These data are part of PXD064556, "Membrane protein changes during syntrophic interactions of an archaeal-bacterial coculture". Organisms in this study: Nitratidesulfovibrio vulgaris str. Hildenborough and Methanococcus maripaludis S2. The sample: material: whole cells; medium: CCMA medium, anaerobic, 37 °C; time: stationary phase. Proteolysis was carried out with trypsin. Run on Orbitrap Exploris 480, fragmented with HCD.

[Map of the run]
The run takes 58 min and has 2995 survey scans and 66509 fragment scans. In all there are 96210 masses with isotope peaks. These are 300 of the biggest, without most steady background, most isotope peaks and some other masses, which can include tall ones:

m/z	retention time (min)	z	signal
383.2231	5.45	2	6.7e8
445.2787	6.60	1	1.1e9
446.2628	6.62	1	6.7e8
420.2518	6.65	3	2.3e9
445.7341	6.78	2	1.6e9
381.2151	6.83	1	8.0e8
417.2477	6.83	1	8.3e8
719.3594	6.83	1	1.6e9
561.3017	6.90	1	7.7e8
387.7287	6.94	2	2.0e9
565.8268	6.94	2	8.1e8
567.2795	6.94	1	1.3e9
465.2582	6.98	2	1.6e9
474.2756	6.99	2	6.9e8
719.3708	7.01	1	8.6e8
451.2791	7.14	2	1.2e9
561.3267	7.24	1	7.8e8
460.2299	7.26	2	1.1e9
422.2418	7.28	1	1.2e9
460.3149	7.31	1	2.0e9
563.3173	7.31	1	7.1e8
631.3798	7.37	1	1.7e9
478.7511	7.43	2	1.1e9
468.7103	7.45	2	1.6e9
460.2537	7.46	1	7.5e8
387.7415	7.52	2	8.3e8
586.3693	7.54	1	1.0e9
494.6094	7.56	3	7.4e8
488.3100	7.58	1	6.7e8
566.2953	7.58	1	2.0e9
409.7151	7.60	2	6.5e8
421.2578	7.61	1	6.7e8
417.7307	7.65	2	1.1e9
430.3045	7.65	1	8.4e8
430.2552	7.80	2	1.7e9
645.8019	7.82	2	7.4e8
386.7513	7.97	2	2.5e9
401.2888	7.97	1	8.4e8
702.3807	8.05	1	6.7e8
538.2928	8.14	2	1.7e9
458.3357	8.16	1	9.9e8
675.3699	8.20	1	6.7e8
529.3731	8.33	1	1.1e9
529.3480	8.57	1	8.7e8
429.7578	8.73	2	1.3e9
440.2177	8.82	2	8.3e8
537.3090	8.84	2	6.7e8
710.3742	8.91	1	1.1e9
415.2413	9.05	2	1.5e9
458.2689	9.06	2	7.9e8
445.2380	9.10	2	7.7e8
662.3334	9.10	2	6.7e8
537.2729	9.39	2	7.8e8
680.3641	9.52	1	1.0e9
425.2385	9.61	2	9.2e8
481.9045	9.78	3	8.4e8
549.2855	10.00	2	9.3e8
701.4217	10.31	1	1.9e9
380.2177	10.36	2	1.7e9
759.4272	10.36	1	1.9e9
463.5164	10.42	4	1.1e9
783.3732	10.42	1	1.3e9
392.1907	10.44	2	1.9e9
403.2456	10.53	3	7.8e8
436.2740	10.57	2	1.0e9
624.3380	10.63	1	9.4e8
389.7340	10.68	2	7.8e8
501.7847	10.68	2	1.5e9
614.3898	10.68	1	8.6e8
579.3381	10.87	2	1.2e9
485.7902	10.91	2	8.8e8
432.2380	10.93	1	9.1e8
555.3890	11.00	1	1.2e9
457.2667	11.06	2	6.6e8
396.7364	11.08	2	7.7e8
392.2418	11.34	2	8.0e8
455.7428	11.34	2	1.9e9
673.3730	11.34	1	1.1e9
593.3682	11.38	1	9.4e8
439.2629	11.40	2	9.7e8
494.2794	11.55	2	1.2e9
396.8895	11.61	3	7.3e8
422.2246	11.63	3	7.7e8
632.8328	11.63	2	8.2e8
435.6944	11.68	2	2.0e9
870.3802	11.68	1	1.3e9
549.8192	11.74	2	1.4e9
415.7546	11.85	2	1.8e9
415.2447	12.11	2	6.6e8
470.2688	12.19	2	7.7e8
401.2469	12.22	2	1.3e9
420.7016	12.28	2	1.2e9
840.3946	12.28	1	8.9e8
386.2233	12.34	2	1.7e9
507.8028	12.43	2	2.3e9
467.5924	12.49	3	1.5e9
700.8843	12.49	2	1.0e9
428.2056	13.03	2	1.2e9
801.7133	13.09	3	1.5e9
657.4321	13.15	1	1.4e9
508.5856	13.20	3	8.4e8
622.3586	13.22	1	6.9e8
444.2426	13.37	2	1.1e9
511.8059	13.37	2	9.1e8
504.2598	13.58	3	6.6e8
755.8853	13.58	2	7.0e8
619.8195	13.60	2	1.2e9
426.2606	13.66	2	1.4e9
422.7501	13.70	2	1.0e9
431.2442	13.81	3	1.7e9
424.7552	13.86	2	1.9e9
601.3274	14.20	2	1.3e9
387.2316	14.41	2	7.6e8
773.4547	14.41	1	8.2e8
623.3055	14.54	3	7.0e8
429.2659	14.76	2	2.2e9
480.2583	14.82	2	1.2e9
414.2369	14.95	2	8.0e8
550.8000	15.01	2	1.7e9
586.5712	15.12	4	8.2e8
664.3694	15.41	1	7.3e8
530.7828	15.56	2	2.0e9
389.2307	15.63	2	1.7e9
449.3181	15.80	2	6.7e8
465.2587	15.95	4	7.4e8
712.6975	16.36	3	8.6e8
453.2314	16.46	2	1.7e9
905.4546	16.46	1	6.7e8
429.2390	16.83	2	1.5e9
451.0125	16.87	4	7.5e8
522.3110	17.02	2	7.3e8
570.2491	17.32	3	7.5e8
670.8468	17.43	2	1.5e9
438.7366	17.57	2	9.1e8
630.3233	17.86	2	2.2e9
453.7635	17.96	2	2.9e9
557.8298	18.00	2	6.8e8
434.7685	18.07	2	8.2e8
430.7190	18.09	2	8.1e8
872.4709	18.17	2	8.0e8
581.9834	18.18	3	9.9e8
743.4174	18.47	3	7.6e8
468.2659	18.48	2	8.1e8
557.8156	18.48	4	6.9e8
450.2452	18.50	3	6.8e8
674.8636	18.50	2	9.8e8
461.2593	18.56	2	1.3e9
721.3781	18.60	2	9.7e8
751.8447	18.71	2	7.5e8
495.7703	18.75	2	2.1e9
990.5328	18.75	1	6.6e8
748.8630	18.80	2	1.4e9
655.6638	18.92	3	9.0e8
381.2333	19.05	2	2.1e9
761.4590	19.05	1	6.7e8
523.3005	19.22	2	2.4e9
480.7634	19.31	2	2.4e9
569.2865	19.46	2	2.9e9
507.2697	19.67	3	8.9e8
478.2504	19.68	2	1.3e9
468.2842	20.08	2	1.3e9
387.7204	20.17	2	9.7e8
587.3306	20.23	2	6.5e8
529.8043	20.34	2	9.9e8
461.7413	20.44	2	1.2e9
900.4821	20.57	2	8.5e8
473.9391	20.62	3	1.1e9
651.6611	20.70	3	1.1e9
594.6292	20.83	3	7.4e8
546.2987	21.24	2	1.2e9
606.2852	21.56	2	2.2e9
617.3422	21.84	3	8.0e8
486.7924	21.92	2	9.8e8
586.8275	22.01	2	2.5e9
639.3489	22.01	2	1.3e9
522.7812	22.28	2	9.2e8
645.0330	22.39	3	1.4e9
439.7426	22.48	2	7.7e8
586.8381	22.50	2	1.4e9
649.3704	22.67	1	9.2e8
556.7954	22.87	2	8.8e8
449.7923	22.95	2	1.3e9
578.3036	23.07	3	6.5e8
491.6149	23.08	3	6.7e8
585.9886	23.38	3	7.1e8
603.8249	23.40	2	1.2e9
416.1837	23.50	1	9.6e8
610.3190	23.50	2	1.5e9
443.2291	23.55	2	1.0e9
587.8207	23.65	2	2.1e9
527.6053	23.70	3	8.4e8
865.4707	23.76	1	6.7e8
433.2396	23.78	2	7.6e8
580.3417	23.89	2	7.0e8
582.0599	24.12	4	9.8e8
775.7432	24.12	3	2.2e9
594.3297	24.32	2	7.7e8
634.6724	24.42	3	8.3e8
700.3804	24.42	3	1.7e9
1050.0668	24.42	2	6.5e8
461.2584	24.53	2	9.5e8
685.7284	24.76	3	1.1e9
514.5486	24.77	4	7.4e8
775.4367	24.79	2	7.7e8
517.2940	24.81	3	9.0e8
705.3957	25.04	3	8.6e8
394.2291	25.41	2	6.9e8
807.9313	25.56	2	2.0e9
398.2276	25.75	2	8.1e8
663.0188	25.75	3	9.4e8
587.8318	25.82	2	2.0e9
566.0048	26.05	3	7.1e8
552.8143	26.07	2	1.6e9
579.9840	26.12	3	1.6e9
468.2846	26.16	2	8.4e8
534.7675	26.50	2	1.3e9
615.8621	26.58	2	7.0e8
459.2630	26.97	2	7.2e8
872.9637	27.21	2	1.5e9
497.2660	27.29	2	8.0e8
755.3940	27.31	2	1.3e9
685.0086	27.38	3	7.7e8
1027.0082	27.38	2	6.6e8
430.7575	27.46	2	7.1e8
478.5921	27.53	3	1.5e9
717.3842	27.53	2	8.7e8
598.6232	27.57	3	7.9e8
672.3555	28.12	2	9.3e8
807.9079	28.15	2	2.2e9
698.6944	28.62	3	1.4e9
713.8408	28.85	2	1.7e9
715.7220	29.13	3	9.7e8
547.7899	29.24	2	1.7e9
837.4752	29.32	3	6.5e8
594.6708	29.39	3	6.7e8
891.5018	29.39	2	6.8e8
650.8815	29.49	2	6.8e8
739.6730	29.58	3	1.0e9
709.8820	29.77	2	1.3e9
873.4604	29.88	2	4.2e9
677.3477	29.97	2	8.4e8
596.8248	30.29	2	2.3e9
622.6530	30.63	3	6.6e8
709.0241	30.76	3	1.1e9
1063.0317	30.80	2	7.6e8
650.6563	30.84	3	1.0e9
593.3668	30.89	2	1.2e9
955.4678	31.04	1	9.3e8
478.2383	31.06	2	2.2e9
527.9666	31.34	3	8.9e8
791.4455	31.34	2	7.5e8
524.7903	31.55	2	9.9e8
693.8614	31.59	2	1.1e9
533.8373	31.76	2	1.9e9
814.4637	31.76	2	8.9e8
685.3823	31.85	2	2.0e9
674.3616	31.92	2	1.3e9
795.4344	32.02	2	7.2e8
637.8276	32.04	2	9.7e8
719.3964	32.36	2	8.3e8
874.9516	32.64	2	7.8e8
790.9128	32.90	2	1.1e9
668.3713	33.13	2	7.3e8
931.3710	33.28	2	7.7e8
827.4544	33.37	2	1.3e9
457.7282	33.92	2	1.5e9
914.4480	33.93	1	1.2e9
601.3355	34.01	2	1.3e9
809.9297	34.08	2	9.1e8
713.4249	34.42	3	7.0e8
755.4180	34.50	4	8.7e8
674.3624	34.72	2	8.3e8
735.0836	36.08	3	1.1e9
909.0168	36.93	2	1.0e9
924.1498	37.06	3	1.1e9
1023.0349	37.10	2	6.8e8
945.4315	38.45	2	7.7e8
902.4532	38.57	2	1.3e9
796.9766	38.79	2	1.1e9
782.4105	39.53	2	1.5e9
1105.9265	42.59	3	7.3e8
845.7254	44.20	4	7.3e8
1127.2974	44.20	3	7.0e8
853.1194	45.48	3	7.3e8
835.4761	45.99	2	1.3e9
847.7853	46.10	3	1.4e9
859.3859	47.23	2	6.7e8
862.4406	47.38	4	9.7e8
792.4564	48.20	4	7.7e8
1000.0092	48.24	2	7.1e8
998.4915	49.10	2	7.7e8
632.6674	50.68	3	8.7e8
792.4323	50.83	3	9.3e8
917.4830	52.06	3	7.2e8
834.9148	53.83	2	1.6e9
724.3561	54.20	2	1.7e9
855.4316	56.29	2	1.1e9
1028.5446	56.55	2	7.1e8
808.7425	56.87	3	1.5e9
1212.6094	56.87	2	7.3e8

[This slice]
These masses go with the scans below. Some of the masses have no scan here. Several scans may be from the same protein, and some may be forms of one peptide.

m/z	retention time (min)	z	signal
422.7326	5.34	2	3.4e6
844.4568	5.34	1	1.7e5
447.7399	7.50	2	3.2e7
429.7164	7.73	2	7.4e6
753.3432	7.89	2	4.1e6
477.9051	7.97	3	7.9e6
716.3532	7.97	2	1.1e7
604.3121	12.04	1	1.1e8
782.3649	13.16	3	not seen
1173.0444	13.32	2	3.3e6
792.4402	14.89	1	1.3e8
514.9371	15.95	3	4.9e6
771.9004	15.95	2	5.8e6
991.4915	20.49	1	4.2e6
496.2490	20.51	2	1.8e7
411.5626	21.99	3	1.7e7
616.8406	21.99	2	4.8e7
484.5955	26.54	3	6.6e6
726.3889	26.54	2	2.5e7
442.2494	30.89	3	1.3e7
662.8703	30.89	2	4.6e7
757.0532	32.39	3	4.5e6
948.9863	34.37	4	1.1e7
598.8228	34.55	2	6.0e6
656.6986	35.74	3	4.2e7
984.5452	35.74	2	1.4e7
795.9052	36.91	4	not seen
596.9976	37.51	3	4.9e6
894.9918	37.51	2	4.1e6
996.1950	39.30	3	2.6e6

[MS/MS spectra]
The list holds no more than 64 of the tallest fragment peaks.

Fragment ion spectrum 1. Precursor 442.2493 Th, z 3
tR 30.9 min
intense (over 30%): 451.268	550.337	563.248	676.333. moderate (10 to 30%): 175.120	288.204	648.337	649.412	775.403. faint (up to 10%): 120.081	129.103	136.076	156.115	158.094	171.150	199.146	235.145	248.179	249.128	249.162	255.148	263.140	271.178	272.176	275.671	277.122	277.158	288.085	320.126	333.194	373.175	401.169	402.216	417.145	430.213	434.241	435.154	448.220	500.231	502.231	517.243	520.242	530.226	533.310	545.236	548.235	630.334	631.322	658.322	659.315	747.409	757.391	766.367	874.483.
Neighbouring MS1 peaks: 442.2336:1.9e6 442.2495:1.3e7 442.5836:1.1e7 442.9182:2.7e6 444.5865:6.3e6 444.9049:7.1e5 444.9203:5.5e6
ID: KFGDDLVVYIR (prob. 99%)
Source protein: Probable transcription termination protein NusA (nusA, Q6LXI5, Methanococcus maripaludis)
Peak labels: Imm-F (120.08), Imm-Y (136.08), y1-NH3 (158.09), VV-CO internal (171.15), y1 (175.12), VV internal (199.15), VY-CO internal (235.15), a2 (248.18), YI-CO internal (249.16), VY internal (263.14), y2-NH3 (271.18), y4^2+ (275.67), YI internal (277.16), GDD internal (288.09), y2 (288.20), FGD internal (320.13), b3 (333.19), GDDL internal (401.17), b4-H2O (430.21), y3-NH3 (434.24), FGDD internal (435.15), b4 (448.22), y3 (451.27), y4-NH3 (533.31), b5-H2O (545.24), y4 (550.34), b5 (563.25), a6 (648.34), y5 (649.41), b6-H2O (658.32), b6 (676.33), a7 (747.41), b7-H2O (757.39), b7 (775.40)

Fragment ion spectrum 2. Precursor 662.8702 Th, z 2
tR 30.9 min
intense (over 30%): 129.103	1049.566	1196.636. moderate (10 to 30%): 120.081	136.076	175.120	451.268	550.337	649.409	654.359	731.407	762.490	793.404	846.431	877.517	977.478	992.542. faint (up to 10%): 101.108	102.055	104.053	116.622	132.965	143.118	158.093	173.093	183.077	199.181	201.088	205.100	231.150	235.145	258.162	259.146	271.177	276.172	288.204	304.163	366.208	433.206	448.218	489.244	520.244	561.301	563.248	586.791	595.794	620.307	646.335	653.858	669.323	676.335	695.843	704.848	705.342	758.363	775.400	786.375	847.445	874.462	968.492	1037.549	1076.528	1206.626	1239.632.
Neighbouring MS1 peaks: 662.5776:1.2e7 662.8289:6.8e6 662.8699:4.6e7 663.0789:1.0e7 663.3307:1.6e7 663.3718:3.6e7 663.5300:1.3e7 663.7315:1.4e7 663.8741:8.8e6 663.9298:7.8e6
The same neutral mass as scan 1, in a different charge state and at about the same time. Shared peaks include scan 1's b5, b6, b7, y1, y2, y3, y4 and y5.
ID: KFGDDLVVYIR (prob. 99%)
Source protein: Probable transcription termination protein NusA (nusA, Q6LXI5, Methanococcus maripaludis)
Peak labels: a1 (101.11), Imm-F (120.08), Imm-Y (136.08), y1-NH3 (158.09), y1 (175.12), FG internal (205.10), b2-H2O (258.16), b2-NH3 (259.15), y2-NH3 (271.18), b2 (276.17), y2 (288.20), b4 (448.22), y3 (451.27), y4 (550.34), b5 (563.25), y5 (649.41), parent-H2O^2+ (653.86), parent-NH3^2+ (654.36), b6 (676.34), y6 (762.49), b7 (775.40), b8 (874.46), y7 (877.52), y8 (992.54), y9 (1049.57), y10 (1196.64)

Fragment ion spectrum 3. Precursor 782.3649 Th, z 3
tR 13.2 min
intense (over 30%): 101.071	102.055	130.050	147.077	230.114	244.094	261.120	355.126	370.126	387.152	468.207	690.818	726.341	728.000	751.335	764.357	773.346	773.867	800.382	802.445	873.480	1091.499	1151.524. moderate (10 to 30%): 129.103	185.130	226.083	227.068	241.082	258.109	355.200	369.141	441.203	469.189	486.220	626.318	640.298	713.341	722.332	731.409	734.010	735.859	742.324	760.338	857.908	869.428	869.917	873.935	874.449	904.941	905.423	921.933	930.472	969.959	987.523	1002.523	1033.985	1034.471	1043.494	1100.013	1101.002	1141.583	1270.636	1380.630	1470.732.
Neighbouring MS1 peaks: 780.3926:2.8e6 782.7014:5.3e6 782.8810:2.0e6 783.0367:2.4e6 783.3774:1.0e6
ID: QEEVPEKAAESSKNVEAEENQ (prob. 90%)
Source protein: Probable transcription termination protein NusA (nusA, Q6LXI5, Methanococcus maripaludis)
Peak labels: a1 (101.07), Imm-E (102.06), y1-NH3 (130.05), y1 (147.08), a2 (230.11), b2-NH3 (241.08), y2-NH3 (244.09), b2 (258.11), y2 (261.12), PEK internal (355.20), b3-H2O (369.14), b3-NH3 (370.13), b3 (387.15), b4-H2O (468.21), b4 (486.22), PEKAAE internal (626.32), b16-H2O^2+ (869.43), b16-NH3^2+ (869.92), b17-H2O^2+ (904.94), b17-NH3^2+ (905.42), b18-NH3^2+ (969.96), b19-H2O^2+ (1033.99), b19-NH3^2+ (1034.47), b20-NH3^2+ (1091.50), b20^2+ (1100.01)

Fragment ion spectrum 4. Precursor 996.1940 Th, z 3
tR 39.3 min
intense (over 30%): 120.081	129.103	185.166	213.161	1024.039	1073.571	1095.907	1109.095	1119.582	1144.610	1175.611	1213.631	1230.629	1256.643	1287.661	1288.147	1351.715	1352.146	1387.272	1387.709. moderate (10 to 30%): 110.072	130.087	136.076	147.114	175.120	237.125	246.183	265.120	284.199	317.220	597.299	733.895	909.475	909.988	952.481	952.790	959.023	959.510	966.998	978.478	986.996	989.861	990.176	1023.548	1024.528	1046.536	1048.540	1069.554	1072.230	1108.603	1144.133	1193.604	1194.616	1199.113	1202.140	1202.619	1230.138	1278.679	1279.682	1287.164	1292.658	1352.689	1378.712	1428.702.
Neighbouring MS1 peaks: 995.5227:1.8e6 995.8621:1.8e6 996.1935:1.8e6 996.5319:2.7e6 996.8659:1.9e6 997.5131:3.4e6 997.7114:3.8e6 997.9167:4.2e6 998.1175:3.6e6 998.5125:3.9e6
ID: ISLFEKMTGADVIDSTSDDEKIVFVVK (prob. 90%)
Source protein: Probable transcription termination protein NusA (nusA, Q6LXI5, Methanococcus maripaludis)
Peak labels: Imm-F (120.08), y1-H2O (129.10), y1-NH3 (130.09), y1 (147.11), y2 (246.18), b11^2+ (597.30), y13^2+ (733.90), parent-H2O^3+ (990.18), y20^2+ (1069.55), b11 (1193.60), y22^2+ (1199.11), b12 (1292.66)

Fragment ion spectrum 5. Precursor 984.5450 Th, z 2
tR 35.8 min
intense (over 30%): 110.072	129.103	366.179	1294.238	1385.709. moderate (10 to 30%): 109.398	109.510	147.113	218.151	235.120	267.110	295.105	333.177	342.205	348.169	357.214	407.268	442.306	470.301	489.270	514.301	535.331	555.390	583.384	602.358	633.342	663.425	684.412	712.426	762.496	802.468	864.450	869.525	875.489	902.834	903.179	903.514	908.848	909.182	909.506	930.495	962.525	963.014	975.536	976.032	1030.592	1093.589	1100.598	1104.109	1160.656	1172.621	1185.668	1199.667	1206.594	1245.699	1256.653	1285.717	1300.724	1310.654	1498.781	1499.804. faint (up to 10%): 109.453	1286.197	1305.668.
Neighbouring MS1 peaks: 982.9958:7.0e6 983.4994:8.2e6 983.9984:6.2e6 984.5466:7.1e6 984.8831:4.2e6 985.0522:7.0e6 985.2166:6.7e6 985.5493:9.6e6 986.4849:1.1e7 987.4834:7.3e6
ID: KIDLIEYSEDVKQFIK (prob. 99%)
Source protein: Probable transcription termination protein NusA (nusA, Q6LXI5, Methanococcus maripaludis)
Peak labels: y1-H2O (129.10), y1 (147.11), IDL internal (342.21), b3 (357.21), y3 (407.27), a4 (442.31), b4 (470.30), y4 (535.33), a5 (555.39), b5 (583.38), y5 (663.43), b6 (712.43), y6 (762.50), b7 (875.49), b8 (962.53), parent-H2O^2+ (975.54), parent-NH3^2+ (976.03), y9 (1093.59), b10 (1206.59), y10 (1256.65), b11 (1305.67), y11 (1385.71), y12 (1498.78)
Probable second peptide in the scan: VEHPAVLSLAQHLEKNGVEVSLLGVDAK (3+), giving y2 (218.15), y3 (333.18), b3 (366.18), y5 (489.27), y6 (602.36), b6 (633.34), y8 (802.47), y13 (1300.72)

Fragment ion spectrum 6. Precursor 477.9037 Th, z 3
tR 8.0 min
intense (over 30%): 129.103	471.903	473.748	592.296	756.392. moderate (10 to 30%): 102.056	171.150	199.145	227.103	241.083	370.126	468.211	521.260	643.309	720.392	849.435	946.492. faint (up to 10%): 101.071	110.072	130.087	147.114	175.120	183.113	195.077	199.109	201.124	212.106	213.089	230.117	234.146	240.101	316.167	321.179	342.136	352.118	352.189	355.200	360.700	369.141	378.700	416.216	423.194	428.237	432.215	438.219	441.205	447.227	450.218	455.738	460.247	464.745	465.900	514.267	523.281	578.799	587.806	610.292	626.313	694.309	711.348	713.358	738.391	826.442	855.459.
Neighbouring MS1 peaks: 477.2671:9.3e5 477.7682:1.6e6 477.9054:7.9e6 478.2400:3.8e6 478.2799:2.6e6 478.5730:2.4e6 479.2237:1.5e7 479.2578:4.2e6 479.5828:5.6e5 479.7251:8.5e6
ID: QEEVPEKAAESSK (prob. 90%)
Source protein: Probable transcription termination protein NusA (nusA, Q6LXI5, Methanococcus maripaludis)
Peak labels: a1 (101.07), Imm-E (102.06), y1-H2O (129.10), y1-NH3 (130.09), y1 (147.11), PE-CO internal (199.11), PE internal (227.10), a2 (230.12), y2 (234.15), b2-H2O (240.10), b2-NH3 (241.08), y3 (321.18), y7-NH3^2+ (352.19), PEK internal (355.20), y7^2+ (360.70), b3-H2O (369.14), b3-NH3 (370.13), y8-H2O^2+ (416.22), y4-H2O (432.22), b8-H2O^2+ (447.23), y4 (450.22), y9-H2O^2+ (464.75), b4-H2O (468.21), parent-H2O^3+ (471.90), y9^2+ (473.75), y5 (521.26), y10^2+ (523.28), y11-H2O^2+ (578.80), y11^2+ (587.81), y6 (592.30), b12^2+ (643.31), b6-H2O (694.31), y7 (720.39), y8 (849.44), y9 (946.49)

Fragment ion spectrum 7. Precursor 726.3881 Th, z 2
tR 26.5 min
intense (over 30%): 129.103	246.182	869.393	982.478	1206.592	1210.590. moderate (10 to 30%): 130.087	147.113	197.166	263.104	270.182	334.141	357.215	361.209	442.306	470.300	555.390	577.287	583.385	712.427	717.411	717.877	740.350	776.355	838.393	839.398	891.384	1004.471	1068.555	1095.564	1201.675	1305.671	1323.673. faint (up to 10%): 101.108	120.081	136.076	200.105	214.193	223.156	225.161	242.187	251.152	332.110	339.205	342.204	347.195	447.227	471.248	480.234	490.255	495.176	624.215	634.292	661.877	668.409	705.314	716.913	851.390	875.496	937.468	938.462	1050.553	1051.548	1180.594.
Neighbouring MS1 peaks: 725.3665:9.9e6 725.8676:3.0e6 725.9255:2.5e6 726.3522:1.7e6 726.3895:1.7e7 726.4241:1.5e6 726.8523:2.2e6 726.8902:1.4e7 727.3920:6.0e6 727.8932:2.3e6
Relative to scan 5, this peptide measures about 516.31 Da lighter. Recurring here: scan 5's b3, b4, b5, b6, b7, b10, b11 and y1. Shifted by that mass: scan 5's y6 to 246.18 (y2 here), y9 to 577.29 (y5 here), y10 to 740.35 (y6 here), y11 to 869.39 (y7 here), y12 to 982.48 (y8 here).
ID: KIDLIEYSEDVK (prob. 99%)
Source protein: Probable transcription termination protein NusA (nusA, Q6LXI5, Methanococcus maripaludis)
Peak labels: a1 (101.11), y1-H2O (129.10), y1-NH3 (130.09), Imm-Y (136.08), y1 (147.11), a2 (214.19), b2-NH3 (225.16), b2 (242.19), y2 (246.18), SED internal (332.11), b3-H2O (339.21), IDL internal (342.20), b3 (357.22), y3 (361.21), a4 (442.31), b4 (470.30), DLIE internal (471.25), y4 (490.26), YSED internal (495.18), a5 (555.39), y5 (577.29), b5 (583.39), b6 (712.43), parent-NH3^2+ (717.88), y6 (740.35), y7-H2O (851.39), y7 (869.39), b7 (875.50), y8 (982.48), y9 (1095.56), b10 (1206.59), y10 (1210.59), b11 (1305.67), y11 (1323.67)

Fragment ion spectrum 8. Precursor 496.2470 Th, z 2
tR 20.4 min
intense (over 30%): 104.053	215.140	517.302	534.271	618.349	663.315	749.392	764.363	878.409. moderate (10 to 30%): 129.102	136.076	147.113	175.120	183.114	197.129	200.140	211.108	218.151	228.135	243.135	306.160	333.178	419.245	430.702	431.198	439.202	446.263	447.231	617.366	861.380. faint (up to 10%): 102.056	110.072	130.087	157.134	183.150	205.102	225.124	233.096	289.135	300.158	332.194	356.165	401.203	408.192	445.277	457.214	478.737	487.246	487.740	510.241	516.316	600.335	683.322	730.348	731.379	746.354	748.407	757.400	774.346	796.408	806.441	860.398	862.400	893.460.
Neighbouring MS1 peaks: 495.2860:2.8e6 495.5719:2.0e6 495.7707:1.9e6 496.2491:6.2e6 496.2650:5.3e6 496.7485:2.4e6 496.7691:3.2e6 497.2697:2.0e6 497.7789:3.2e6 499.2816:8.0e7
ID: LNTEDIMR (prob. 90%)
Source protein: Probable transcription termination protein NusA (nusA, Q6LXI5, Methanococcus maripaludis)
Peak labels: Imm-E (102.06), Imm-M (104.05), y1 (175.12), a2 (200.14), b2-NH3 (211.11), b2 (228.14), y2-NH3 (289.14), y2 (306.16), y3 (419.25), y7-H2O^2+ (430.70), y7-NH3^2+ (431.20), parent-H2O^2+ (487.25), parent-NH3^2+ (487.74), y4 (534.27), y5 (663.32), y6-H2O (746.35), y6 (764.36), y7-H2O (860.40), y7-NH3 (861.38), y7 (878.41)

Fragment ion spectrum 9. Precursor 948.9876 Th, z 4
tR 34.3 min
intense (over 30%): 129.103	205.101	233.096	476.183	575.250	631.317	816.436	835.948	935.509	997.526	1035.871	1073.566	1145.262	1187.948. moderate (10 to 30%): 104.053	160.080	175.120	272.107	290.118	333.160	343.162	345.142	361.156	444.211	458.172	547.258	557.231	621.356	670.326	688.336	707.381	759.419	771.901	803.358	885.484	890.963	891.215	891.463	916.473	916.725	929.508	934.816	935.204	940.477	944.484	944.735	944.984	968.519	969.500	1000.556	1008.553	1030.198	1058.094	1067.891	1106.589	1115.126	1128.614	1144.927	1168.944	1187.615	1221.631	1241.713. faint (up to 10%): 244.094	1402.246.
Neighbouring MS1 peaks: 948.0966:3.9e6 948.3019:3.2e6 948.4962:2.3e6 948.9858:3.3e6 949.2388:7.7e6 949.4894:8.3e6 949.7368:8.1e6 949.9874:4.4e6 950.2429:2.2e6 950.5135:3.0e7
ID: MTGADVIDSTSDDEKIVFVVKEGDIGAAIGKGGENVR (prob. 99%)
Source protein: Probable transcription termination protein NusA (nusA, Q6LXI5, Methanococcus maripaludis)
Peak labels: Imm-M (104.05), y1 (175.12), a2 (205.10), b2 (233.10), EN internal (244.09), b3-H2O (272.11), b3 (290.12), a4 (333.16), ENV internal (343.16), TGAD internal (345.14), b4 (361.16), b5-H2O (458.17), b5 (476.18), a6 (547.26), b6 (575.25), y13^2+ (621.36), y6 (631.32), b7-H2O (670.33), b7 (688.34), y15^2+ (707.38), y7 (759.42), y16^2+ (771.90), b8 (803.36), y8 (816.44), y17^2+ (835.95), y18^2+ (885.48), y35^4+ (890.96), y35^4+ isotope (891.22), y35^4+ 2nd isotope (891.46), y9 (929.51), parent-H2O^4+ (944.48), parent-NH3^4+ (944.74), parent-NH3^4+ isotope (944.98), y28^3+ (968.52), y29^3+ (997.53), y10 (1000.56), y20^2+ (1008.55), y30^3+ (1035.87), y21^2+ (1058.09), y31^3+ (1073.57), y32^3+ (1106.59), y12 (1128.61), y33^3+ (1144.93), y33^3+ isotope (1145.26), y35^3+ (1187.62), y35^3+ isotope (1187.95), y13 (1241.71)

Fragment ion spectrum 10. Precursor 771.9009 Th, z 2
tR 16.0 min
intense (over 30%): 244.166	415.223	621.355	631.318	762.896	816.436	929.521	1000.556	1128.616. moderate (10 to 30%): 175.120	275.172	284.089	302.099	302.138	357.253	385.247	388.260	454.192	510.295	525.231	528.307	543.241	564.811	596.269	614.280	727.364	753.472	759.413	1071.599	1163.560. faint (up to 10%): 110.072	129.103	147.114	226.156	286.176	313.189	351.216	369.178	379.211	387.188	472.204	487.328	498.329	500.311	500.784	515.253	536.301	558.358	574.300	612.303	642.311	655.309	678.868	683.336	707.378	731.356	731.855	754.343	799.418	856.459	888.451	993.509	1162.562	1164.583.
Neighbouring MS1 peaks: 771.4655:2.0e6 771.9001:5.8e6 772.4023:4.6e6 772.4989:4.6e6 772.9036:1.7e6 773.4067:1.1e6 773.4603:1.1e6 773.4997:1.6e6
Relative to scan 9, the neutral mass is about 2250.13 Da lighter. Shared peaks include scan 9's y6, y7, y8, y9, y10, y12, y13^2+ and y15^2+.
ID: EGDIGAAIGKGGENVR (prob. 99%)
Source protein: Probable transcription termination protein NusA (nusA, Q6LXI5, Methanococcus maripaludis)
Peak labels: y1 (175.12), b3-H2O (284.09), b3 (302.10), IGAA internal (313.19), b5-H2O (454.19), b5 (472.20), y10^2+ (500.78), b6-H2O (525.23), y11^2+ (536.30), b6 (543.24), y12^2+ (564.81), y5 (574.30), b7-H2O (596.27), b7 (614.28), y13^2+ (621.36), y6 (631.32), y14^2+ (678.87), y15^2+ (707.38), b8 (727.36), y7 (759.41), parent-H2O^2+ (762.90), y8 (816.44), y9 (929.52), y10 (1000.56), y11 (1071.60), y12 (1128.62)

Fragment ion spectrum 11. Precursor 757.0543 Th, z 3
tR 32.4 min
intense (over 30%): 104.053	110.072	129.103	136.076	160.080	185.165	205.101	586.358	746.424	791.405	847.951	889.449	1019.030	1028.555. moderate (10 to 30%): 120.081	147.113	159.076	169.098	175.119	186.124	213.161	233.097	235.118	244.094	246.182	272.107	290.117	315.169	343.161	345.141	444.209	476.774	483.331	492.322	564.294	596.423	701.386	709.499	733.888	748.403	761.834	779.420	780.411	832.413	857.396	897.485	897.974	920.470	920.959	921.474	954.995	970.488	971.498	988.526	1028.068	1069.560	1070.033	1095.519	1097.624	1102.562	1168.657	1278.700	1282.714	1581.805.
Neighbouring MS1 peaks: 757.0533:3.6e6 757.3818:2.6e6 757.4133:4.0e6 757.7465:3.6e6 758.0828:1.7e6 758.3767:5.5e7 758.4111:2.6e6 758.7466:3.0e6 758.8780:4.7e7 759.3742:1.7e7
Compared with scan 4, this peptide measures about 717.42 Da lighter. Shared peaks include that scan's y1, y2, y13^2+ and y20^2+.
ID: MTGADVIDSTSDDEKIVFVVK (prob. 99%)
Source protein: Probable transcription termination protein NusA (nusA, Q6LXI5, Methanococcus maripaludis)
Peak labels: Imm-M (104.05), Imm-F (120.08), y1-H2O (129.10), y1 (147.11), a2 (205.10), b2 (233.10), GAD internal (244.09), y2 (246.18), b3-H2O (272.11), b3 (290.12), GADV internal (343.16), TGAD internal (345.14), y4 (492.32), y13^2+ (733.89), y14^2+ (791.41), y15^2+ (847.95), y16^2+ (897.49), y17^2+ (955.00), y19^2+ (1019.03), y20^2+ (1069.56), y11 (1278.70), y14 (1581.81)
Probable second peptide in the scan: KAAVILISDGEANVGMDPVTAAK (3+), giving b5 (483.33), y6 (586.36), y7 (701.39), b7 (709.50), y9 (889.45), b11 (1097.62), y11 (1102.56), b12 (1168.66)

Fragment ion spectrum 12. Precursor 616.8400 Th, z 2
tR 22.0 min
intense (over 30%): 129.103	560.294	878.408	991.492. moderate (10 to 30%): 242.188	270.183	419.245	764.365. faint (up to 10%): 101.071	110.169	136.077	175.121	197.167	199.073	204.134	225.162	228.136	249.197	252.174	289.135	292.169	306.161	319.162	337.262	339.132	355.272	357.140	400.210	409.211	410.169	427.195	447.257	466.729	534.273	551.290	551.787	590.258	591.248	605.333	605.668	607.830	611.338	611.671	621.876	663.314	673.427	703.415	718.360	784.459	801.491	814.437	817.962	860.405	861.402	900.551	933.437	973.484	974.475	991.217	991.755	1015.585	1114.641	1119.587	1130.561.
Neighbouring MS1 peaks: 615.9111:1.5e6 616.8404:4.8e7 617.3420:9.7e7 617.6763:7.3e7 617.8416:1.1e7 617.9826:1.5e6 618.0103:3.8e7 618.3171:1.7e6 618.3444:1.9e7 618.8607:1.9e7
Compared with scan 8, this peptide measures about 241.19 Da heavier. The peaks in common include that scan's y1, y2, y3, y4, y5, y6 and y7.
ID: IKLNTEDIMR (prob. 99%)
Source protein: Probable transcription termination protein NusA (nusA, Q6LXI5, Methanococcus maripaludis)
Peak labels: y1 (175.12), b2-NH3 (225.16), LN internal (228.14), b2 (242.19), y2-NH3 (289.14), y2 (306.16), b3-H2O (337.26), b3 (355.27), y3 (419.25), y4 (534.27), y9-H2O^2+ (551.29), y9-NH3^2+ (551.79), y9^2+ (560.29), parent-H2O^2+ (607.83), y5 (663.31), y6 (764.37), b7 (814.44), y7-H2O (860.41), y7 (878.41), y8-H2O (973.48), y8 (991.49), y9 (1119.59)
Probable second peptide in the scan: QSGTAYKVDVQLLKDGK (3+), giving y2 (204.13), y3 (319.16), y4 (447.26), y6 (673.43), y7 (801.49), y8 (900.55), y9 (1015.59)

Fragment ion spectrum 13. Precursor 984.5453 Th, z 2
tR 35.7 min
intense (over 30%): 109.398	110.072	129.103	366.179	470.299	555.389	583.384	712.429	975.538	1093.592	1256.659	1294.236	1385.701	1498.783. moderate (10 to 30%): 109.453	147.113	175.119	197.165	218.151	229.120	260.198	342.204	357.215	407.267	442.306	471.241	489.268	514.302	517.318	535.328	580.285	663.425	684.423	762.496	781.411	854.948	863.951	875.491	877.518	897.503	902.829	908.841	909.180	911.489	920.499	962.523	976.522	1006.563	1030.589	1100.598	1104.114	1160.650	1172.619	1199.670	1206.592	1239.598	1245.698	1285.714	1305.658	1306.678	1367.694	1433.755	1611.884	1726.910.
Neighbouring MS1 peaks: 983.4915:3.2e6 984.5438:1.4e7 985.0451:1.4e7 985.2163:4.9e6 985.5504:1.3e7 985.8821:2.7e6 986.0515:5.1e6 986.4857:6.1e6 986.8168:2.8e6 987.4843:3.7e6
The same precursor as scan 5 and at about the same time. The peaks in common include scan 5's y3, y4, y5, y6, y9, y10, y11 and y12.
ID: KIDLIEYSEDVKQFIK (prob. 99%)
Source protein: Probable transcription termination protein NusA (nusA, Q6LXI5, Methanococcus maripaludis)
Peak labels: y1-H2O (129.10), y1 (147.11), ID internal (229.12), y2 (260.20), IDL internal (342.20), b3 (357.22), y3 (407.27), a4 (442.31), b4 (470.30), y4-H2O (517.32), y4 (535.33), a5 (555.39), b5 (583.38), y5 (663.43), b6 (712.43), y6 (762.50), b13^2+ (781.41), b14^2+ (854.95), y14^2+ (863.95), b7 (875.49), y7 (877.52), b15^2+ (911.49), y15^2+ (920.50), b8 (962.52), parent-H2O^2+ (975.54), y8 (1006.56), y9 (1093.59), b10 (1206.59), y10 (1256.66), b11 (1305.66), y11-H2O (1367.69), y11 (1385.70), b12 (1433.76), y12 (1498.78), y13 (1611.88), y14 (1726.91)

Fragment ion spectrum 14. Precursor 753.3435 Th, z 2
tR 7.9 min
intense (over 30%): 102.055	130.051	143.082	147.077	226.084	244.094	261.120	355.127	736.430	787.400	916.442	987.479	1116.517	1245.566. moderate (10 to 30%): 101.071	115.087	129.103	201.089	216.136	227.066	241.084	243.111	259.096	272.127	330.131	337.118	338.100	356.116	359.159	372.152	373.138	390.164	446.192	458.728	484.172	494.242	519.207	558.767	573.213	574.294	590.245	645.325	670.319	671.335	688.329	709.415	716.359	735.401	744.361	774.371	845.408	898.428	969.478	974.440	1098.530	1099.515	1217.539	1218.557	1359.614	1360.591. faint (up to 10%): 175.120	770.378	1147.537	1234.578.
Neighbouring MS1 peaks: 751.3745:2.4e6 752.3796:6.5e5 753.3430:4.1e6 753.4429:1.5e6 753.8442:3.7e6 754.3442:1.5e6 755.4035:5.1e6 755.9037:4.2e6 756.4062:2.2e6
ID: AAESSKNVEAEENQ (prob. 99%)
Source protein: Probable transcription termination protein NusA (nusA, Q6LXI5, Methanococcus maripaludis)
Peak labels: Imm-Q (101.07), Imm-E (102.06), a2 (115.09), y1-NH3 (130.05), b2 (143.08), y1 (147.08), AE internal (201.09), SK internal (216.14), EE-H2O internal (241.08), y2-H2O (243.11), y2-NH3 (244.09), EE internal (259.10), y2 (261.12), b3 (272.13), EAE internal (330.13), b4 (359.16), y3-H2O (372.15), y3-NH3 (373.14), y3 (390.16), b5 (446.19), b9^2+ (458.73), b10^2+ (494.24), y4 (519.21), b11^2+ (558.77), y5-NH3 (573.21), b6 (574.29), y5 (590.25), b7-H2O (670.32), b7 (688.33), b8-NH3 (770.38), b8 (787.40), b9-H2O (898.43), b9 (916.44), b10-H2O (969.48), b10 (987.48), b11 (1116.52), y10 (1147.54), y11-NH3 (1217.54), y11 (1234.58), b12 (1245.57), b13 (1359.61)

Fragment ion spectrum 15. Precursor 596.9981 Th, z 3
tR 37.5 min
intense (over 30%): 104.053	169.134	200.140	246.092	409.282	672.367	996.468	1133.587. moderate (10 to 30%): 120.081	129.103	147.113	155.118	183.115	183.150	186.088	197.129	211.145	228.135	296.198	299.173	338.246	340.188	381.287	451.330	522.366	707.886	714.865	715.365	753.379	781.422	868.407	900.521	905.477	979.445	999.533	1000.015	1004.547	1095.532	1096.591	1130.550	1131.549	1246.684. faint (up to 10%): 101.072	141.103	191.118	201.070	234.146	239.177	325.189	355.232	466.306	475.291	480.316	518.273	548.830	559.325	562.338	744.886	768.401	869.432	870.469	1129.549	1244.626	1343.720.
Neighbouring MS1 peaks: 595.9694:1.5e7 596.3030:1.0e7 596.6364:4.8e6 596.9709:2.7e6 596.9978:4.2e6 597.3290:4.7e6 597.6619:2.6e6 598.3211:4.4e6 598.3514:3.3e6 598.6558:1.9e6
ID: NIFAPIEVEDVWTKK (prob. 90%)
Source protein: Probable transcription termination protein NusA (nusA, Q6LXI5, Methanococcus maripaludis)
Peak labels: Imm-F (120.08), y1-H2O (129.10), y1 (147.11), a2 (200.14), b2 (228.14), PIE internal (340.19), y4 (562.34), y11^2+ (672.37), y12^2+ (707.89), b7-NH3 (768.40), y13^2+ (781.42), y7 (905.48), y8 (1004.55), y9 (1133.59), y10 (1246.68), y11 (1343.72)

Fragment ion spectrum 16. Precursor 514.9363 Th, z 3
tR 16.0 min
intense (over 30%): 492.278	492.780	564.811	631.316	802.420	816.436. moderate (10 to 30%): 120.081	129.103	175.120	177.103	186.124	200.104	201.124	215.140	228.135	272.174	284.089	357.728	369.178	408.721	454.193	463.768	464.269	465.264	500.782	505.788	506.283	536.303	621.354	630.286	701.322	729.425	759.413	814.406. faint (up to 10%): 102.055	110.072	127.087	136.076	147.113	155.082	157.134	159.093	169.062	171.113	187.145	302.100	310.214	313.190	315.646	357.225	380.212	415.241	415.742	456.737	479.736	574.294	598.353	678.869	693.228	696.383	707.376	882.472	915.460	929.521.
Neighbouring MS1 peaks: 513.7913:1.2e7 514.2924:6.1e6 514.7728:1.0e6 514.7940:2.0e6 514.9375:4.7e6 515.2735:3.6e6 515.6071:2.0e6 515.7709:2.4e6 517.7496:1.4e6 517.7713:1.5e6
Same neutral mass as scan 10, in a different charge state and at about the same time. The peaks in common include scan 10's y8, y9, y10^2+, y11^2+, y12^2+, y13^2+, y14^2+ and y15^2+.
ID: EGDIGAAIGKGGENVR (prob. 99%)
Source protein: Probable transcription termination protein NusA (nusA, Q6LXI5, Methanococcus maripaludis)
Peak labels: a1 (102.06), b2-H2O (169.06), IG internal (171.11), y1 (175.12), GK internal (186.12), GAA internal (200.10), b3-H2O (284.09), b3 (302.10), IGAA internal (313.19), y7^2+ (380.21), y8^2+ (408.72), b5-H2O (454.19), y9^2+ (465.26), y10^2+ (500.78), y11^2+ (536.30), y12^2+ (564.81), y5 (574.29), y13^2+ (621.35), y6 (631.32), y14^2+ (678.87), y15^2+ (707.38), y7 (759.41), y8 (816.44), y9 (929.52)

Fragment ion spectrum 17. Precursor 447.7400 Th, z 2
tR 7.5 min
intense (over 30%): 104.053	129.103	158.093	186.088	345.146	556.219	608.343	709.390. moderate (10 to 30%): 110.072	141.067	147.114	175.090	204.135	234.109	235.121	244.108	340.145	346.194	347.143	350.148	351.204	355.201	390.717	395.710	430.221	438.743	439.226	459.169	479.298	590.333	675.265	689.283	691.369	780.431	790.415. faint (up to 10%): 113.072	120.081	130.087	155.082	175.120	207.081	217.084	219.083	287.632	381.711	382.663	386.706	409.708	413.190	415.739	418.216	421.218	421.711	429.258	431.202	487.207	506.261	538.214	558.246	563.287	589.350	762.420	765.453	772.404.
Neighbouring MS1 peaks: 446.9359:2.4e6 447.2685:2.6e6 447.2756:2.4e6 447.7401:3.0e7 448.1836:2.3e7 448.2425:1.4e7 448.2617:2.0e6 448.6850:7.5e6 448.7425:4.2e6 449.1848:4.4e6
ID: NATEKFGK (prob. 99%)
Source protein: Probable transcription termination protein NusA (nusA, Q6LXI5, Methanococcus maripaludis)
Peak labels: Imm-F (120.08), y1-H2O (129.10), y1-NH3 (130.09), y1 (147.11), a2 (158.09), b2 (186.09), y2 (204.14), y6-H2O^2+ (346.19), y3 (351.20), y6^2+ (355.20), y7-H2O^2+ (381.71), y7^2+ (390.72), parent-NH3^2+ (439.23), y4 (479.30), TEKF internal (506.26), y5-H2O (590.33), y5 (608.34), y6 (709.39), y7-H2O (762.42), y7 (780.43)
Probable second peptide in the scan: MAHPHDMG (2+), giving y2 (207.08), b3 (340.15), y4 (459.17), y5 (556.22), b6 (689.28)

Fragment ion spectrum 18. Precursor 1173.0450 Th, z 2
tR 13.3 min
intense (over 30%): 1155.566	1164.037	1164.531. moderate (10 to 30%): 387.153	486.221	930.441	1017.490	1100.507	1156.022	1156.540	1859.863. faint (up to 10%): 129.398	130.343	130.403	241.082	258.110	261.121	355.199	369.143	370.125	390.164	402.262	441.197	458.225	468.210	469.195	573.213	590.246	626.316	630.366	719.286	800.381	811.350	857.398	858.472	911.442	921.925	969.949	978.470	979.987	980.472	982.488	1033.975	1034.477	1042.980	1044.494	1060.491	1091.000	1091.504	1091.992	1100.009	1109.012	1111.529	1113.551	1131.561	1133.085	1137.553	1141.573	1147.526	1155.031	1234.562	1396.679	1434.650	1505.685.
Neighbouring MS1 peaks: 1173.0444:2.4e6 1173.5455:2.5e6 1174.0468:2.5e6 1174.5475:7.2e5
Same neutral mass as scan 3, in a different charge state and at about the same time. Shared peaks include scan 3's b2, b3, b4, b20^2+ and y2.
ID: QEEVPEKAAESSKNVEAEENQ (prob. 99%)
Source protein: Probable transcription termination protein NusA (nusA, Q6LXI5, Methanococcus maripaludis)
Peak labels: b2-NH3 (241.08), b2 (258.11), y2 (261.12), PEK internal (355.20), b3-H2O (369.14), b3-NH3 (370.13), b3 (387.15), y3 (390.16), a4 (458.23), b4-H2O (468.21), b4-NH3 (469.20), b4 (486.22), y5-NH3 (573.21), y5 (590.25), PEKAAE internal (626.32), y6 (719.29), b8 (911.44), y17-NH3^2+ (921.93), y17^2+ (930.44), b18-NH3^2+ (969.95), b18^2+ (978.47), y18^2+ (979.99), b9 (982.49), b19-H2O^2+ (1033.98), b19-NH3^2+ (1034.48), b19^2+ (1042.98), y19^2+ (1044.49), y9 (1060.49), b20-H2O^2+ (1091.00), b20-NH3^2+ (1091.50), b20^2+ (1100.01), y20-NH3^2+ (1100.51), y20^2+ (1109.01), b10 (1111.53), y10 (1147.53), parent-H2O^2+ (1164.04), parent-NH3^2+ (1164.53), y11 (1234.56), b13-NH3 (1396.68), y13 (1434.65), y14 (1505.69), y17 (1859.86)

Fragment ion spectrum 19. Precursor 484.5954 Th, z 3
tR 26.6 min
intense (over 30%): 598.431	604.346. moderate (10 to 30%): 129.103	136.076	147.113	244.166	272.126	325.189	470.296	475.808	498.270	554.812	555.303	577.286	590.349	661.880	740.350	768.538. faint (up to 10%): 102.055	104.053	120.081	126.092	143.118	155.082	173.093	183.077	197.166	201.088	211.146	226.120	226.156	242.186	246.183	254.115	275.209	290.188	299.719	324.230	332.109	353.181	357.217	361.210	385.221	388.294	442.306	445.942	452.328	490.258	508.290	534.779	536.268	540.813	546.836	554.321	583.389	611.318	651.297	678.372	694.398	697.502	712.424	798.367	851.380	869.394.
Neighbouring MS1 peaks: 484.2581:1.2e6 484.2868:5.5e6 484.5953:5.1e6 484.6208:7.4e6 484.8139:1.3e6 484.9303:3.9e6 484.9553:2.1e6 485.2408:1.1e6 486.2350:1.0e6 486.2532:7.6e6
Same neutral mass as scan 7, in a different charge state and at about the same time. Recurring here: scan 7's b6, y1, y2, y3, y4, y5, y6 and y7.
ID: KIDLIEYSEDVK (prob. 99%)
Source protein: Probable transcription termination protein NusA (nusA, Q6LXI5, Methanococcus maripaludis)
Peak labels: Imm-E (102.06), y1-H2O (129.10), Imm-Y (136.08), y1 (147.11), b2 (242.19), y2 (246.18), b3 (357.22), y3 (361.21), a4 (442.31), b4 (470.30), y4 (490.26), y5 (577.29), b5 (583.39), b6 (712.42), y6 (740.35), y7-H2O (851.38), y7 (869.39)

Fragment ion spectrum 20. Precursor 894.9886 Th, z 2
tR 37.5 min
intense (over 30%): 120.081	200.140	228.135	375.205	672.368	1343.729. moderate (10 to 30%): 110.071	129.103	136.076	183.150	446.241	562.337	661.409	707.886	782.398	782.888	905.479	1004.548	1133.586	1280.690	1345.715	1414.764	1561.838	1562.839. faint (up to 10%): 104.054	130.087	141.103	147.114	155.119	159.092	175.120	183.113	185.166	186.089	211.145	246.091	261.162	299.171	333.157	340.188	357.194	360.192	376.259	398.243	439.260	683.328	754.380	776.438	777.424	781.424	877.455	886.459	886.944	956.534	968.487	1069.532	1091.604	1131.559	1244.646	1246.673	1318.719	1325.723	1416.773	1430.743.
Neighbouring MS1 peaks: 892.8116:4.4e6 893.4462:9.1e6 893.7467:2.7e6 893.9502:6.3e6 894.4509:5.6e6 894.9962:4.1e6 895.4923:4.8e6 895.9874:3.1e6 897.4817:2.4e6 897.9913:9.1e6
The same neutral mass as scan 15, in a different charge state and at about the same time. Shared peaks include that scan's y7, y8, y9, y10, y11, y11^2+, y12^2+ and y13^2+.
ID: NIFAPIEVEDVWTKK (prob. 99%)
Source protein: Probable transcription termination protein NusA (nusA, Q6LXI5, Methanococcus maripaludis)
Peak labels: Imm-F (120.08), y1-H2O (129.10), y1-NH3 (130.09), y1 (147.11), Imm-W (159.09), PI-CO internal (183.15), a2 (200.14), PI internal (211.15), b2 (228.14), IF internal (261.16), PIE internal (340.19), b3-H2O (357.19), b3 (375.21), y3 (376.26), PIEV internal (439.26), b4 (446.24), y4 (562.34), y5 (661.41), y11^2+ (672.37), PIEVED internal (683.33), y12^2+ (707.89), y6 (776.44), y13^2+ (781.42), y7 (905.48), y8 (1004.55), y9 (1133.59), y10 (1246.67), y11-H2O (1325.72), y11 (1343.73), y12 (1414.76), y13 (1561.84), y13 isotope (1562.84)

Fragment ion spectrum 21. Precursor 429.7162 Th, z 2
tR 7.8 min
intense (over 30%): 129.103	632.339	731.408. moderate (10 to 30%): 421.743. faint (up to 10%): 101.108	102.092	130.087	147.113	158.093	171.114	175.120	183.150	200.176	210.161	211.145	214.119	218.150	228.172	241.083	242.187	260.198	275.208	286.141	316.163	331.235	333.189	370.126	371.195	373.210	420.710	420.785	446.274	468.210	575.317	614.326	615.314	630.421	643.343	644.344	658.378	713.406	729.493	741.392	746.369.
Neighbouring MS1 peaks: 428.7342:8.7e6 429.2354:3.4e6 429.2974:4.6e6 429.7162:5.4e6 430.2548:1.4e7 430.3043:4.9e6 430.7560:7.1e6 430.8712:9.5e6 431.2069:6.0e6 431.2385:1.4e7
ID: no reliable match
Some peaks fit a peptide that may have been co-isolated: KVGEITGR (2+), giving y1 (175.12), b2 (228.17), y3 (333.19), y4 (446.27), y5 (575.32), y6 (632.34), y7 (731.41)

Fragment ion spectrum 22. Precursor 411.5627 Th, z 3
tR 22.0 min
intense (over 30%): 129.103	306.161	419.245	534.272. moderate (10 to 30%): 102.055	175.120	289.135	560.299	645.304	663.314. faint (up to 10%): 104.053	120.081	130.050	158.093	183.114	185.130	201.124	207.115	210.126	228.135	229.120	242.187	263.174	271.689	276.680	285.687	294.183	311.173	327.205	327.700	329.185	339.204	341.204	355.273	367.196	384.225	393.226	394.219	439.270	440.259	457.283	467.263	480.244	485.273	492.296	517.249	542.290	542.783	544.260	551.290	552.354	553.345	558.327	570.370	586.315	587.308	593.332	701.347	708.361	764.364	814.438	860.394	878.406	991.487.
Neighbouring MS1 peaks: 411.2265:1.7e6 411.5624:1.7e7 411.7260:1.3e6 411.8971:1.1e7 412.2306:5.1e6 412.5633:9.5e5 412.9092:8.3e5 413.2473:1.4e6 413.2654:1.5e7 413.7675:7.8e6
Same neutral mass as scan 12, in a different charge state and at about the same time. The peaks in common include scan 12's y2, y3, y4, y5, y6, y7, y8 and y9^2+.
ID: IKLNTEDIMR (prob. 99%)
Source protein: Probable transcription termination protein NusA (nusA, Q6LXI5, Methanococcus maripaludis)
Peak labels: Imm-E (102.06), Imm-M (104.05), y1-NH3 (158.09), y1 (175.12), DI-CO internal (201.12), y3^2+ (210.13), LN internal (228.14), DI internal (229.12), b2 (242.19), b5-H2O^2+ (276.68), b5^2+ (285.69), y2-NH3 (289.14), y2 (306.16), LNT-H2O internal (311.17), LNT internal (329.19), b6-H2O^2+ (341.20), b3 (355.27), y3 (419.25), y4-NH3 (517.25), y4 (534.27), y9-H2O^2+ (551.29), b5-H2O (552.35), y9^2+ (560.30), b5 (570.37), y5-H2O (645.30), y5 (663.31), y6 (764.36), b7 (814.44), y7-H2O (860.39), y7 (878.41), y8 (991.49)

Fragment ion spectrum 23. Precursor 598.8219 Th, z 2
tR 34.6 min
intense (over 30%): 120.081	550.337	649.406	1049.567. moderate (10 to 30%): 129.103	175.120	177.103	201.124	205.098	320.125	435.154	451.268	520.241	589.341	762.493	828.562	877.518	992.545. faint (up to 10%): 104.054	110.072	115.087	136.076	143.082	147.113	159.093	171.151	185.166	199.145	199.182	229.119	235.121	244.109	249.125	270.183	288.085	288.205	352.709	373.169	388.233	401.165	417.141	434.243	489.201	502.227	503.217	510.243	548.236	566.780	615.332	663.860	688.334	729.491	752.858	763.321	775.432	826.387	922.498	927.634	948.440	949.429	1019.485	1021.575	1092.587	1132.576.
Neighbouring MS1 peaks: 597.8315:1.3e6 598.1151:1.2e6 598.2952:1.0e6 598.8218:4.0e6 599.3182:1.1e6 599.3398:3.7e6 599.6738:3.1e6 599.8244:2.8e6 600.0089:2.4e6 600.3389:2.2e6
Relative to scan 2, this peptide measures about 128.10 Da lighter. The peaks in common include scan 2's y2, y3, y4, y5, y6, y7, y8 and y9. Shifted by that mass: that scan's b4 to 320.13 (b3 here), b5 to 435.15 (b4 here), b6 to 548.24 (b5 here).
ID: FGDDLVVYIR (prob. 99%)
Source protein: Probable transcription termination protein NusA (nusA, Q6LXI5, Methanococcus maripaludis)
Peak labels: Imm-F (120.08), Imm-Y (136.08), VV-CO internal (171.15), y1 (175.12), a2 (177.10), VV internal (199.15), DL-CO internal (201.12), b2 (205.10), DL internal (229.12), GDD internal (288.09), y2 (288.21), b3 (320.13), GDDL internal (401.17), b4-H2O (417.14), y3-NH3 (434.24), b4 (435.15), y3 (451.27), a5 (520.24), b5 (548.24), y4 (550.34), y5 (649.41), y6 (762.49), y7 (877.52), y8 (992.55), y9 (1049.57)

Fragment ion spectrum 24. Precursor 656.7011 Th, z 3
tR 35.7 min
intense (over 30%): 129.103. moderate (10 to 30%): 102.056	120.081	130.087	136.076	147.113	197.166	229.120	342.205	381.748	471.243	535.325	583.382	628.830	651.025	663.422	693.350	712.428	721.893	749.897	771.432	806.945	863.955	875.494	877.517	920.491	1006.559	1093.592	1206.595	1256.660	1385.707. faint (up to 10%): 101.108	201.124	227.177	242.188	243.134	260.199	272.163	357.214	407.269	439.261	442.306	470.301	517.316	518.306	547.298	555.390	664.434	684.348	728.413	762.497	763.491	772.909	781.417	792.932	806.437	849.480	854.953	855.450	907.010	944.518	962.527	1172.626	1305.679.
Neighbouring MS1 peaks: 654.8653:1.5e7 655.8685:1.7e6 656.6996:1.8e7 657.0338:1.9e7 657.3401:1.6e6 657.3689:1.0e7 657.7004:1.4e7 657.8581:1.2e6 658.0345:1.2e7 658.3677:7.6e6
Same neutral mass as scan 13, at another charge and at about the same time. Shared peaks include scan 13's y6, y7, y8, y9, y10, y11, y14^2+ and y15^2+.
ID: KIDLIEYSEDVKQFIK (prob. 99%)
Source protein: Probable transcription termination protein NusA (nusA, Q6LXI5, Methanococcus maripaludis)
Peak labels: a1 (101.11), Imm-E (102.06), Imm-F (120.08), y1-H2O (129.10), y1-NH3 (130.09), Imm-Y (136.08), y1 (147.11), ID-CO internal (201.12), LI internal (227.18), ID internal (229.12), b2 (242.19), IE internal (243.13), y2 (260.20), IDL internal (342.21), b3 (357.21), y6^2+ (381.75), y3 (407.27), y7^2+ (439.26), a4 (442.31), b4 (470.30), y4-H2O (517.32), y4-NH3 (518.31), y4 (535.33), y9^2+ (547.30), a5 (555.39), b5 (583.38), y10^2+ (628.83), parent-NH3^3+ (651.03), y5 (663.42), y11-H2O^2+ (684.35), y11^2+ (693.35), b6 (712.43), y12^2+ (749.90), y6 (762.50), b13-NH3^2+ (772.91), b13^2+ (781.42), y13^2+ (806.44), b14^2+ (854.95), y14-NH3^2+ (855.45), y14^2+ (863.96), b7 (875.49), y7 (877.52), y15^2+ (920.49), b8-H2O (944.52), b8 (962.53), y8 (1006.56), y9 (1093.59), b10 (1206.60), y10 (1256.66), b11 (1305.68), y11 (1385.71)

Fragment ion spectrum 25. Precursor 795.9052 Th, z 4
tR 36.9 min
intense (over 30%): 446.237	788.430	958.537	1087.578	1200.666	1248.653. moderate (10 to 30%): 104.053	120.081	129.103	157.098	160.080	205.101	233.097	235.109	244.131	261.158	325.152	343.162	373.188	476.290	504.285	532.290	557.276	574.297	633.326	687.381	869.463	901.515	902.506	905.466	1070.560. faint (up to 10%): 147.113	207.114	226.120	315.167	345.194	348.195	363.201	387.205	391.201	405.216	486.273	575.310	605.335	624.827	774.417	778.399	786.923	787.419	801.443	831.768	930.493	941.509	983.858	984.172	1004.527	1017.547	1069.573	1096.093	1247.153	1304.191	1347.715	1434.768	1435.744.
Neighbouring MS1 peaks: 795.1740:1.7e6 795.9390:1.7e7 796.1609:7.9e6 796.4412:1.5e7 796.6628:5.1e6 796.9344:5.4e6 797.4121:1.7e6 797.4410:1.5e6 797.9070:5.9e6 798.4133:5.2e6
Compared with scan 9, this peptide measures about 612.33 Da lighter. Recurring here: scan 9's b2. Moved by the same mass, divided by the ion's charge: that scan's y30^3+ to 831.77 (y24^3+ here), y31^3+ to 869.46 (y25^3+ here).
ID: MTGADVIDSTSDDEKIVFVVKEGDIGAAIGK (prob. 60%); another sequence or form (prob. 40%)
Source protein: Probable transcription termination protein NusA (nusA, Q6LXI5, Methanococcus maripaludis), if the peptide is right
Peak labels: Imm-M (104.05), Imm-F (120.08), y1-H2O (129.10), y1 (147.11), a2 (205.10), b2 (233.10), y9 (801.44), y24^3+ (831.77), y25^3+ (869.46), y10 (930.49), y24^2+ (1247.15)
Probable second peptide in the scan: GVSFLEGLTLQGQNK (2+), giving b2 (157.10), b3 (244.13), y2 (261.16), b4 (391.20), y4 (446.24), b5 (504.29), y5 (574.30), b6 (633.33), y6 (687.38), y7 (788.43), y8 (901.52), y9 (958.54), y10 (1087.58), y11 (1200.67), y13 (1434.77)

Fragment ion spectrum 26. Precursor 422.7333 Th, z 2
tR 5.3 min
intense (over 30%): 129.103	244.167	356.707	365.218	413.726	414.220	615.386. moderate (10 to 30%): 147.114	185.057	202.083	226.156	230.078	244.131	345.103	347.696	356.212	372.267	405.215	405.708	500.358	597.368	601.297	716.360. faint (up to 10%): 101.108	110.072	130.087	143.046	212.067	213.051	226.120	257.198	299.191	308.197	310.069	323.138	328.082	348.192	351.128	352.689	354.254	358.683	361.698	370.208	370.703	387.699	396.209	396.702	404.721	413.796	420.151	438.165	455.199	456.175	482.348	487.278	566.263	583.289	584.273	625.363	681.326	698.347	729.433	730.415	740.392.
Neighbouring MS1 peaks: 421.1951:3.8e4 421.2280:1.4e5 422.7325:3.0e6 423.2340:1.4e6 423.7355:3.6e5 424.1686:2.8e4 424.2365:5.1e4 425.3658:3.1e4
ID: DNDKKPK (prob. 99%)
Source protein: Probable transcription termination protein NusA (nusA, Q6LXI5, Methanococcus maripaludis)
Peak labels: Imm-K (101.11), y1-H2O (129.10), y1-NH3 (130.09), y1 (147.11), a2 (202.08), b2-H2O (212.07), b2-NH3 (213.05), y2-H2O (226.16), b2 (230.08), DK internal (244.13), y2 (244.17), KK internal (257.20), y5-H2O^2+ (299.19), y5^2+ (308.20), b3-NH3 (328.08), b3 (345.10), y3-H2O (354.25), y6-H2O^2+ (356.21), y6-NH3^2+ (356.71), y6^2+ (365.22), parent-H2O^2+ (413.73), parent-NH3^2+ (414.22), b4-NH3 (456.18), y4-H2O (482.35), y4 (500.36), b5-H2O (583.29), b5-NH3 (584.27), b5 (601.30), y5 (615.39), b6-NH3 (681.33), b6 (698.35), y6 (729.43)

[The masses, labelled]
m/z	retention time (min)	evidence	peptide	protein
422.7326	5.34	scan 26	DNDKKPK	nusA
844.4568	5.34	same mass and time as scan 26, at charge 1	DNDKKPK	nusA
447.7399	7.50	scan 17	NATEKFGK	nusA
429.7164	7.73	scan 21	unknown	-
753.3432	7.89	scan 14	AAESSKNVEAEENQ	nusA
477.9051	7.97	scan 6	QEEVPEKAAESSK	nusA
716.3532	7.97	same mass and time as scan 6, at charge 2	QEEVPEKAAESSK	nusA
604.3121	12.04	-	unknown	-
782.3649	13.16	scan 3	QEEVPEKAAESSKNVEAEENQ	nusA
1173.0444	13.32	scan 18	QEEVPEKAAESSKNVEAEENQ	nusA
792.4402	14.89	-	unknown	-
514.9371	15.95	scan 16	EGDIGAAIGKGGENVR	nusA
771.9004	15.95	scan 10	EGDIGAAIGKGGENVR	nusA
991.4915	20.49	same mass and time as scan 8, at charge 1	LNTEDIMR	nusA
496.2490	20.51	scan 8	LNTEDIMR	nusA
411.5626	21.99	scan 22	IKLNTEDIMR	nusA
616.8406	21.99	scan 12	IKLNTEDIMR	nusA
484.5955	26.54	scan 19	KIDLIEYSEDVK	nusA
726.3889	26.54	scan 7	KIDLIEYSEDVK	nusA
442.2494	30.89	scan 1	KFGDDLVVYIR	nusA
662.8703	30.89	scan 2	KFGDDLVVYIR	nusA
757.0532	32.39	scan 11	MTGADVIDSTSDDEKIVFVVK	nusA
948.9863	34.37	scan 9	MTGADVIDSTSDDEKIVFVVKEGDIGAAIGKGGENVR	nusA
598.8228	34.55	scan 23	FGDDLVVYIR	nusA
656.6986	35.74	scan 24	KIDLIEYSEDVKQFIK	nusA
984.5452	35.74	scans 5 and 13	KIDLIEYSEDVKQFIK	nusA
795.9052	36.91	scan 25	MTGADVIDSTSDDEKIVFVVKEGDIGAAIGK (uncertain)	nusA, if the peptide is right
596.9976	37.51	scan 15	NIFAPIEVEDVWTKK	nusA
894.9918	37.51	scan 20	NIFAPIEVEDVWTKK	nusA
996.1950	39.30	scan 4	ISLFEKMTGADVIDSTSDDEKIVFVVK	nusA

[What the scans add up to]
- Scans 1, 2, 3, 4, 5, 6, 7, 8, 9, 10, 11, 12, 13, 14, 15, 16, 17, 18, 19, 20, 22, 23, 24 and 26: 16 peptides of Probable transcription termination protein NusA (nusA, Q6LXI5, Methanococcus maripaludis). These scans cover residues 3-104 and 146-173 of its 173 residues. Scan 25 may belong here too.